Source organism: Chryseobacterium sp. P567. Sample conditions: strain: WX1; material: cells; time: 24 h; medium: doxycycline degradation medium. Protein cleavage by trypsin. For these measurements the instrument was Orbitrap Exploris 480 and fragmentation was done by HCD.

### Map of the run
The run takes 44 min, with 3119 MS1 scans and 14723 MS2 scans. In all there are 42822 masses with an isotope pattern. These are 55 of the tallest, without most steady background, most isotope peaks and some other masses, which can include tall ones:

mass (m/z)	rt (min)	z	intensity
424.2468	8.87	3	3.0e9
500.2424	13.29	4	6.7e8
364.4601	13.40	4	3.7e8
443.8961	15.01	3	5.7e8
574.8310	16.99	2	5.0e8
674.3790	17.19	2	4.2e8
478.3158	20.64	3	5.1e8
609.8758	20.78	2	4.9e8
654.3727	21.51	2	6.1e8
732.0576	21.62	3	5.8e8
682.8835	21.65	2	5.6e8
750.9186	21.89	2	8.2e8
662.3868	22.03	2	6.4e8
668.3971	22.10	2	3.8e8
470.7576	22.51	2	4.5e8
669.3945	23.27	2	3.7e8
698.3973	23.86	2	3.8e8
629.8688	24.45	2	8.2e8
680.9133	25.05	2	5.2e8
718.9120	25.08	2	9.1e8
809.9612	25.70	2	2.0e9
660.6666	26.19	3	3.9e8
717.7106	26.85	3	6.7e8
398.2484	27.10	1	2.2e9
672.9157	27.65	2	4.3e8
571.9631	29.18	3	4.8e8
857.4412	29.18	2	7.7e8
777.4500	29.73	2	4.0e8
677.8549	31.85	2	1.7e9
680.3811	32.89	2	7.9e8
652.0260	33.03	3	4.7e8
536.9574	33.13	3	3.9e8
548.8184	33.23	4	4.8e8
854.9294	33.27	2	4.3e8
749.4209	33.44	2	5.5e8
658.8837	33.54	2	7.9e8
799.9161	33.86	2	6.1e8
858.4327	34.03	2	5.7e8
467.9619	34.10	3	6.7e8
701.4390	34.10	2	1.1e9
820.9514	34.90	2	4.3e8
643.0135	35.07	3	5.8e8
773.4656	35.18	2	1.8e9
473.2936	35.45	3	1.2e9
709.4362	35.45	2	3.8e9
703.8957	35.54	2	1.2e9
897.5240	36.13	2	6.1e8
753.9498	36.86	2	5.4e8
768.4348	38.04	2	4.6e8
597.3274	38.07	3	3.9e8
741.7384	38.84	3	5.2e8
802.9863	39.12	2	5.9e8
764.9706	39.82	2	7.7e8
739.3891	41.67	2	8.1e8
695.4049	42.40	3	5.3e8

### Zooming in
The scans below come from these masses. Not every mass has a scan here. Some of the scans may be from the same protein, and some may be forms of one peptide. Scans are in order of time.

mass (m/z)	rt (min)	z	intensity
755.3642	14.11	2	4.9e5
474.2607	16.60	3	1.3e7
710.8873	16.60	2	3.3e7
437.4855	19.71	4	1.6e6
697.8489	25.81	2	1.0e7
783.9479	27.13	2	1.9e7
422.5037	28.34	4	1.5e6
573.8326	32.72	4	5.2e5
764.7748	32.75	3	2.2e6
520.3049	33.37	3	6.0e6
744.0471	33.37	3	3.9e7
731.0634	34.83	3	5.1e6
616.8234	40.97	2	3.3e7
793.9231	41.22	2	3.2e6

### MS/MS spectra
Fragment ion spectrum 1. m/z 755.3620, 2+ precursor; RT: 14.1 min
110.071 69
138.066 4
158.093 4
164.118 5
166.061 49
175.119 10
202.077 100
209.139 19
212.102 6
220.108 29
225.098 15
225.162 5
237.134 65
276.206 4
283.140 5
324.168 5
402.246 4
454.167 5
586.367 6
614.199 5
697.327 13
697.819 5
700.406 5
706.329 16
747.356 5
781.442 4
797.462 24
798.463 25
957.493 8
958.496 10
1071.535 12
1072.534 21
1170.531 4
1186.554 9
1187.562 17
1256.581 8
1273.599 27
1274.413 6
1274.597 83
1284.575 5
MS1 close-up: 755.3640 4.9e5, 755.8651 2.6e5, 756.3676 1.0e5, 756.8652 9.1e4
Labelled peaks: 175.12 [y1] | 402.25 [y3] | 586.37 [y5] | 700.41 [y6] | 797.46 [y7] | 957.49 [y8] | 1071.54 [y9] | 1186.55 [y10] | 1273.60 [y11] | 237.13 [b2] | 324.17 [b3] | 158.09 [y1-NH3] | 454.17 [b8-NH3++] | 209.14 [a2] | 212.10 [int(PN)] | 225.10 [int(HS)] | 283.14 [int(PNA)] | 110.07 [imm. H] | 798.46 [y7 13C] | 958.50 [y8 13C]
Candidate: VHSDNC(cam)PNAINLR (confidence 99%)

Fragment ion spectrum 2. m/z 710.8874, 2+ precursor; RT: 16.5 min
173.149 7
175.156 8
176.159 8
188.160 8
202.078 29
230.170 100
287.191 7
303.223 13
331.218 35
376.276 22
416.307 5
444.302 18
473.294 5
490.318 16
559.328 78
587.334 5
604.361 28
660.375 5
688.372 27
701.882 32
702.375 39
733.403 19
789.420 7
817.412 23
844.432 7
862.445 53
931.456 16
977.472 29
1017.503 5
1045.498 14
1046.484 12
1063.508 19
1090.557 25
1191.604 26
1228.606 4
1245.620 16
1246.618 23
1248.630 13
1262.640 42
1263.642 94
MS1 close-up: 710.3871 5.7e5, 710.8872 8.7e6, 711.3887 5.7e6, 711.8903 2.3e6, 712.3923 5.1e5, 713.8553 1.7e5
Labelled peaks: 376.28 [y1] | 490.32 [y2] | 604.36 [y3] | 733.40 [y4] | 862.45 [y5] | 977.47 [y6] | 1090.56 [y7] | 331.22 [b1] | 444.30 [b2] | 559.33 [b3] | 688.37 [b4] | 817.41 [b5] | 931.46 [b6] | 1045.50 [b7] | 473.29 [y2-NH3] | 587.33 [y3-NH3] | 844.43 [y5-H2O] | 303.22 [a1] | 416.31 [a2] | 660.38 [a4] | 789.42 [a5] | 1017.50 [a7] | 701.88 [prec-H2O++] | 702.38 [prec-NH3++] | 230.17 [intact tag]
Candidate: (tmt)-TLDEENNK(tmt) (confidence 99%)

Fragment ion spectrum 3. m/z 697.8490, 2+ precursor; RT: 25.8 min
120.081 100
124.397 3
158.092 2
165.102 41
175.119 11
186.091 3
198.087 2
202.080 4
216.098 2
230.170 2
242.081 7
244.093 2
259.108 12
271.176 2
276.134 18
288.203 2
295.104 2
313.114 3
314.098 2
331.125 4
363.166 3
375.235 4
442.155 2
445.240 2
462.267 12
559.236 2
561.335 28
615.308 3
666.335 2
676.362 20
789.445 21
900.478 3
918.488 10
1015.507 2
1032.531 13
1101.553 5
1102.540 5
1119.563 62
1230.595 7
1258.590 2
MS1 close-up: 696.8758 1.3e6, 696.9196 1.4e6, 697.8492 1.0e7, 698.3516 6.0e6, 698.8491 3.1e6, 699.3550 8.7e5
Labelled peaks: 175.12 [y1] | 288.20 [y2] | 375.24 [y3] | 462.27 [y4] | 561.34 [y5] | 676.36 [y6] | 789.45 [y7] | 918.49 [y8] | 1032.53 [y9] | 1119.56 [y10] | 276.13 [b2] | 363.17 [b3] | 158.09 [y1-NH3] | 271.18 [y2-NH3] | 445.24 [y4-NH3] | 900.48 [y8-H2O] | 1015.51 [y9-NH3] | 1101.55 [y10-H2O] | 1102.54 [y10-NH3] | 1230.60 [y11-NH3] | 615.31 [y11-H2O++] | 259.11 [b2-NH3] | 198.09 [int(QS-H2O)] | 216.10 [int(QS)] | 244.09 [int(NE)] | 313.11 [int(SNE-H2O)] | 331.13 [int(SNE)] | 120.08 [imm. F]
Candidate: FQSNELDVSSLR (confidence 99%)

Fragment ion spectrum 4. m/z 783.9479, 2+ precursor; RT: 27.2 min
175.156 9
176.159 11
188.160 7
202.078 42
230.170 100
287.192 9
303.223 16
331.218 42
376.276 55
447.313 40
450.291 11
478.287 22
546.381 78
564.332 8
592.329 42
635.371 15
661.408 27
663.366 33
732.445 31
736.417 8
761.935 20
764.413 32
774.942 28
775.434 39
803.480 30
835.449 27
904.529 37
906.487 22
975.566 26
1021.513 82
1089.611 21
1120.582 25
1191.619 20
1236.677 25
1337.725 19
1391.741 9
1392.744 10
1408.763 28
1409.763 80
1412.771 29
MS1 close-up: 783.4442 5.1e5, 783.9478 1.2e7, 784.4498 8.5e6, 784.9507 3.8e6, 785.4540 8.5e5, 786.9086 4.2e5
Labelled peaks: 376.28 [y1] | 447.31 [y2] | 546.38 [y3] | 661.41 [y4] | 732.45 [y5] | 803.48 [y6] | 904.53 [y7] | 975.57 [y8] | 1089.61 [y9] | 1236.68 [y10] | 331.22 [b1] | 478.29 [b2] | 592.33 [b3] | 663.37 [b4] | 764.41 [b5] | 835.45 [b6] | 906.49 [b7] | 1021.51 [b8] | 1120.58 [b9] | 1191.62 [b10] | 303.22 [a1] | 450.29 [a2] | 564.33 [a3] | 635.37 [a4] | 736.42 [a5] | 774.94 [prec-H2O++] | 775.43 [prec-NH3++] | 230.17 [intact tag]
Candidate: (tmt)-TFNATAADVAK(tmt) (confidence 99%)

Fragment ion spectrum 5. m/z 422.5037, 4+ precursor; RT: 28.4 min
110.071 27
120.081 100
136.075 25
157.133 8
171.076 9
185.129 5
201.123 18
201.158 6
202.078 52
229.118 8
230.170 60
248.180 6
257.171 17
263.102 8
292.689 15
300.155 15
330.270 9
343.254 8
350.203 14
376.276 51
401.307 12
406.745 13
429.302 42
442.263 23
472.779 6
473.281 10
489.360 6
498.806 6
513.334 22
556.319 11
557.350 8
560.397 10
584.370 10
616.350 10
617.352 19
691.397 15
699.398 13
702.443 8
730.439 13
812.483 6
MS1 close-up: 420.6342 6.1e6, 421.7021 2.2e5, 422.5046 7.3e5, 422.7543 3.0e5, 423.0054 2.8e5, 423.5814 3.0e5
Labelled peaks: 376.28 [y1] | 513.33 [y2] | 257.17 [y2++] | 584.37 [y3] | 292.69 [y3++] | 699.40 [y4] | 350.20 [y4++] | 812.48 [y5] | 406.75 [y5++] | 442.26 [y6++] | 498.81 [y7++] | 556.32 [y8++] | 429.30 [b2] | 691.40 [b4] | 330.27 [a1] | 401.31 [a2] | 157.13 [int(IA-CO)] | 185.13 [int(IA)] | 201.12 [int(DI-CO)] | 229.12 [int(DI)] | 263.10 [int(FD)] | 300.16 [int(DIA)] | 110.07 [imm. H] | 120.08 [imm. F] | 230.17 [intact tag]
Candidate: K(tmt)AFDIALDAHK(tmt) (confidence 99%)

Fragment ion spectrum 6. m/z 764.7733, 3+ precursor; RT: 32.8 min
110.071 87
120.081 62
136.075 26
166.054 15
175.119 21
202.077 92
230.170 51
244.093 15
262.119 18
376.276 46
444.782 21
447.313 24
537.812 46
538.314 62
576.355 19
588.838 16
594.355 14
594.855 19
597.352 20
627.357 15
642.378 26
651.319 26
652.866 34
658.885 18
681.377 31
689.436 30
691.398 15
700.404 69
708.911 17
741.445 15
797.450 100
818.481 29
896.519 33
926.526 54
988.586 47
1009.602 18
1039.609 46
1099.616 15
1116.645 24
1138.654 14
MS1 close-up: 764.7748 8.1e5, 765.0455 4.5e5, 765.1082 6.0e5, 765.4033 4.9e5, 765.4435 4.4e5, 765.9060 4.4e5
Labelled peaks: 376.28 [y1] | 447.31 [y2] | 576.36 [y3] | 689.44 [y4] | 818.48 [y5] | 988.59 [y7] | 1116.65 [y8] | 627.36 [y9++] | 642.38 [b4] | 741.45 [b5] | 926.53 [b7] | 1039.61 [b8] | 588.84 [b9++] | 652.87 [b10++] | 681.38 [b11++] | 1099.62 [y8-NH3] | 110.07 [imm. H] | 230.17 [intact tag]
Candidate: (tmt)-NALNVGQLHQGIELEAK(tmt) (confidence 99%)

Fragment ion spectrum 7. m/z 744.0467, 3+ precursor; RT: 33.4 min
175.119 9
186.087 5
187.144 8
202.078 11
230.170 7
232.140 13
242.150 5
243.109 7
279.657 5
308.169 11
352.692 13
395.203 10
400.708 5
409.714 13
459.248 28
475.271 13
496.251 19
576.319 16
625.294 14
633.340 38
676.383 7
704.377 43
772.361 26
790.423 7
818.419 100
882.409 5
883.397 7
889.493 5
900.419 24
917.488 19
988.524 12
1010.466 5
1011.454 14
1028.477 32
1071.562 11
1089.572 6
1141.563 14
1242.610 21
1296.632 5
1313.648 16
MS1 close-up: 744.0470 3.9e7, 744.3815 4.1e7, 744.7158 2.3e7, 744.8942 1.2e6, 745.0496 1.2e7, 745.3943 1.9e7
Labelled peaks: 175.12 [y1] | 232.14 [y2] | 395.20 [y3] | 496.25 [y4] | 625.29 [y5] | 772.36 [y6] | 900.42 [y7] | 1028.48 [y8] | 1141.56 [y9] | 1242.61 [y10] | 1313.65 [y11] | 475.27 [b3] | 576.32 [b4] | 633.34 [b5] | 704.38 [b6] | 818.42 [b7] | 917.49 [b8] | 988.52 [b9] | 1089.57 [b10] | 882.41 [y7-H2O] | 883.40 [y7-NH3] | 1010.47 [y8-H2O] | 1011.45 [y8-NH3] | 1296.63 [y11-NH3] | 1071.56 [b10-H2O] | 676.38 [a6] | 790.42 [a7] | 889.49 [a8] | 186.09 [int(AN)] | 242.15 [int(LQ)] | 243.11 [int(GAN)] | 230.17 [intact tag]
Candidate: (tmt)-SSATGANVATLQQFETYGR (confidence 99%)

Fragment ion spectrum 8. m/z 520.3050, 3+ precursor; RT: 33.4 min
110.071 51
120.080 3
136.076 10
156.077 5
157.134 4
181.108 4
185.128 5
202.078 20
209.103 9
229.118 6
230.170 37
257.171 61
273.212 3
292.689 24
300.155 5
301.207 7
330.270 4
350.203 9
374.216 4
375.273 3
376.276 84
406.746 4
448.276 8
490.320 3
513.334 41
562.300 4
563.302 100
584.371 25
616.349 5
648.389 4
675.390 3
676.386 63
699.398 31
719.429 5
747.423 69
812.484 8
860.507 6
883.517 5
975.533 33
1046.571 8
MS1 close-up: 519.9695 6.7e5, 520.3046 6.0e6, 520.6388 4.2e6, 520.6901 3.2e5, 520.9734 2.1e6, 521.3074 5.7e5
Relative to scan 5, this peptide measures about 128.09 Da lighter. Recurring here: scan 5's y2, y2++, y3, y3++, y4, y4++, y5 and y5++. Moved by the same mass: that scan's b2 to 301.21 (b1 here), b4 to 563.30 (b3 here).
Labelled peaks: 376.28 [y1] | 513.33 [y2] | 257.17 [y2++] | 584.37 [y3] | 292.69 [y3++] | 699.40 [y4] | 350.20 [y4++] | 812.48 [y5] | 406.75 [y5++] | 883.52 [y6] | 301.21 [b1] | 448.28 [b2] | 563.30 [b3] | 676.39 [b4] | 747.42 [b5] | 860.51 [b6] | 975.53 [b7] | 1046.57 [b8] | 273.21 [a1] | 648.39 [a4] | 719.43 [a5] | 157.13 [int(IA-CO)] | 181.11 [int(AH-CO)] | 185.13 [int(IA)] | 209.10 [int(AH)] | 229.12 [int(DI)] | 300.16 [int(DIA)] | 110.07 [imm. H] | 120.08 [imm. F] | 230.17 [intact tag]
Candidate: (tmt)-AFDIALDAHK(tmt) (confidence 99%)

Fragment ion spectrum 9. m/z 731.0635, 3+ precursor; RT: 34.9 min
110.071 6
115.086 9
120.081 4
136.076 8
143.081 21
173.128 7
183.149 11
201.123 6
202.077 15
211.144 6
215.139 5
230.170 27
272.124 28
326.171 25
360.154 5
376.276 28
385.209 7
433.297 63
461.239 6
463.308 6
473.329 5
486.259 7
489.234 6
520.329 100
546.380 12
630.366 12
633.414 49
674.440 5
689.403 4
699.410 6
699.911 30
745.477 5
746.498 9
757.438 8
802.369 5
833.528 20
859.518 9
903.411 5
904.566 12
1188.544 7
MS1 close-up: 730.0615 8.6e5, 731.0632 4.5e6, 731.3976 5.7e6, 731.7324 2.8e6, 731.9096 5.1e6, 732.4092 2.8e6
Labelled peaks: 376.28 [y1] | 433.30 [y2] | 520.33 [y3] | 633.41 [y4] | 746.50 [y5] | 833.53 [y6] | 904.57 [y7] | 143.08 [b2] | 272.12 [b3] | 385.21 [b4] | 486.26 [b5] | 1188.54 [b13] | 115.09 [a2] | 173.13 [int(SL-CO)] | 201.12 [int(SL)] | 215.14 [int(LT)] | 230.17 [intact tag]
Candidate: AAELTGGTTNTGNVASLLSGK(tmt) (confidence 99%)

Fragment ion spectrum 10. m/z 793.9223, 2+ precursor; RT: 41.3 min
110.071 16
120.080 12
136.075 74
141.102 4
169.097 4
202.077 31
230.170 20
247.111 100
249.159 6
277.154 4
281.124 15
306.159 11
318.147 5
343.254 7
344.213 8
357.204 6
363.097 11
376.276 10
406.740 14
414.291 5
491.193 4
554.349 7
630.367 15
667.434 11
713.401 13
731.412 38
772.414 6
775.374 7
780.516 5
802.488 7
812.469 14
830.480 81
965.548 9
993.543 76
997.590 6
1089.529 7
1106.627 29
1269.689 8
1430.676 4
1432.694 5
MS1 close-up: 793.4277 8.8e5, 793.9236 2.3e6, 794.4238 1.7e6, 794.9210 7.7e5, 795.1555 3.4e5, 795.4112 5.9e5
Labelled peaks: 247.11 [y2] | 318.15 [y3] | 343.25 [b1] | 414.29 [b2] | 630.37 [b4] | 731.41 [b5] | 830.48 [b6] | 993.54 [b7] | 1106.63 [b8] | 1269.69 [b9] | 713.40 [b5-H2O] | 812.47 [b6-H2O] | 802.49 [a6] | 965.55 [a7] | 141.10 [int(AP-CO)] | 169.10 [int(AP)] | 249.16 [int(YI-CO)] | 277.15 [int(YI)] | 136.08 [imm. Y] | 230.17 [intact tag]
Candidate: (tmt)-IASETVYIYAPM (confidence 99%)

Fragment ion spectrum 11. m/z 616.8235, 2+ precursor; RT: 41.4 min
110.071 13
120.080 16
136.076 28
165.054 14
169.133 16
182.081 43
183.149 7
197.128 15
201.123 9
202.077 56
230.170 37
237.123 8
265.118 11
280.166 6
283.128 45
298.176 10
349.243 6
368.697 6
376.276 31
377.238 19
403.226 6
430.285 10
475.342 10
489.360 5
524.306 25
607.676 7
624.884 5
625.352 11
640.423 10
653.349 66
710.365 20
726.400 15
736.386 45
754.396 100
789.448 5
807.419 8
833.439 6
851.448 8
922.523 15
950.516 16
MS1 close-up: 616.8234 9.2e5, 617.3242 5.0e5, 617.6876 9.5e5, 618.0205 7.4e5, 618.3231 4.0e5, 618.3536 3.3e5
Labelled peaks: 182.08 [y1] | 283.13 [y2] | 377.24 [b1] | 524.31 [b2] | 653.35 [b3] | 754.40 [b4] | 851.45 [b5] | 950.52 [b6] | 265.12 [y2-H2O] | 736.39 [b4-H2O] | 833.44 [b5-H2O] | 349.24 [a1] | 625.35 [a3] | 726.40 [a4] | 922.52 [a6] | 169.13 [int(PV-CO)] | 197.13 [int(PV)] | 201.12 [int(VT)] | 280.17 [int(TPV-H2O)] | 298.18 [int(TPV)] | 120.08 [imm. F] | 136.08 [imm. Y] | 230.17 [intact tag]
Candidate: (tmt)-FFETPVTY (confidence 99%)

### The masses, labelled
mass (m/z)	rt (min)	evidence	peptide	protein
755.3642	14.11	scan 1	VHSDNC(cam)PNAINLR	Bifunctional (P)ppGpp synthetase/guanosine-3',5'-bis(Diphosphate) 3'-pyrophosphohydrolase (A0AAD0YPB6)
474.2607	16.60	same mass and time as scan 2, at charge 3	(tmt)-TLDEENNK(tmt)	Bifunctional (P)ppGpp synthetase/guanosine-3',5'-bis(Diphosphate) 3'-pyrophosphohydrolase (A0AAD0YPB6)
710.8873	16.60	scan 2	(tmt)-TLDEENNK(tmt)	Bifunctional (P)ppGpp synthetase/guanosine-3',5'-bis(Diphosphate) 3'-pyrophosphohydrolase (A0AAD0YPB6)
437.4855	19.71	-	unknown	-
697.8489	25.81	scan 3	FQSNELDVSSLR	Bifunctional (P)ppGpp synthetase/guanosine-3',5'-bis(Diphosphate) 3'-pyrophosphohydrolase (A0AAD0YPB6)
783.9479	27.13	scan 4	(tmt)-TFNATAADVAK(tmt)	TonB-dependent receptor (A0A411DTJ3)
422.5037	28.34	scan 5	K(tmt)AFDIALDAHK(tmt)	Bifunctional (P)ppGpp synthetase/guanosine-3',5'-bis(Diphosphate) 3'-pyrophosphohydrolase (A0AAD0YPB6)
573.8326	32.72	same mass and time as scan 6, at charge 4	(tmt)-NALNVGQLHQGIELEAK(tmt)	TonB-dependent receptor (A0A411DTJ3)
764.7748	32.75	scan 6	(tmt)-NALNVGQLHQGIELEAK(tmt)	TonB-dependent receptor (A0A411DTJ3)
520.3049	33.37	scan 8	(tmt)-AFDIALDAHK(tmt)	Bifunctional (P)ppGpp synthetase/guanosine-3',5'-bis(Diphosphate) 3'-pyrophosphohydrolase (A0AAD0YPB6)
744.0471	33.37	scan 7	(tmt)-SSATGANVATLQQFETYGR	TonB-dependent receptor (A0A411DTJ3)
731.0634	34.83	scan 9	AAELTGGTTNTGNVASLLSGK(tmt)	SusC/RagA family TonB-linked outer membrane protein (A0A0N0IX52)
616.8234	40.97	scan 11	(tmt)-FFETPVTY	SusC/RagA family TonB-linked outer membrane protein (A0A0N0IX52)
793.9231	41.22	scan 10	(tmt)-IASETVYIYAPM	Bifunctional (P)ppGpp synthetase/guanosine-3',5'-bis(Diphosphate) 3'-pyrophosphohydrolase (A0AAD0YPB6)

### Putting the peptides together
- Scans 1, 2, 3, 5, 8 and 10: 6 peptides of Bifunctional (P)ppGpp synthetase/guanosine-3',5'-bis(Diphosphate) 3'-pyrophosphohydrolase (EG352_00405, A0AAD0YPB6, Chryseobacterium indologenes). These scans cover residues 26-33, 37-47, 170-181, 542-553 and 627-639 of its 736 residues.
- Scans 4, 6 and 7: 3 peptides of TonB-dependent receptor (EU348_22185, A0A411DTJ3, Chryseobacterium indologenes). These scans cover residues 256-274, 633-643 and 656-672 of its 869 residues.
- Scans 9 and 11: 2 peptides of SusC/RagA family TonB-linked outer membrane protein (AOB46_06790, A0A0N0IX52, Chryseobacterium indologenes). These scans cover residues 59-79 and 275-282 of its 982 residues.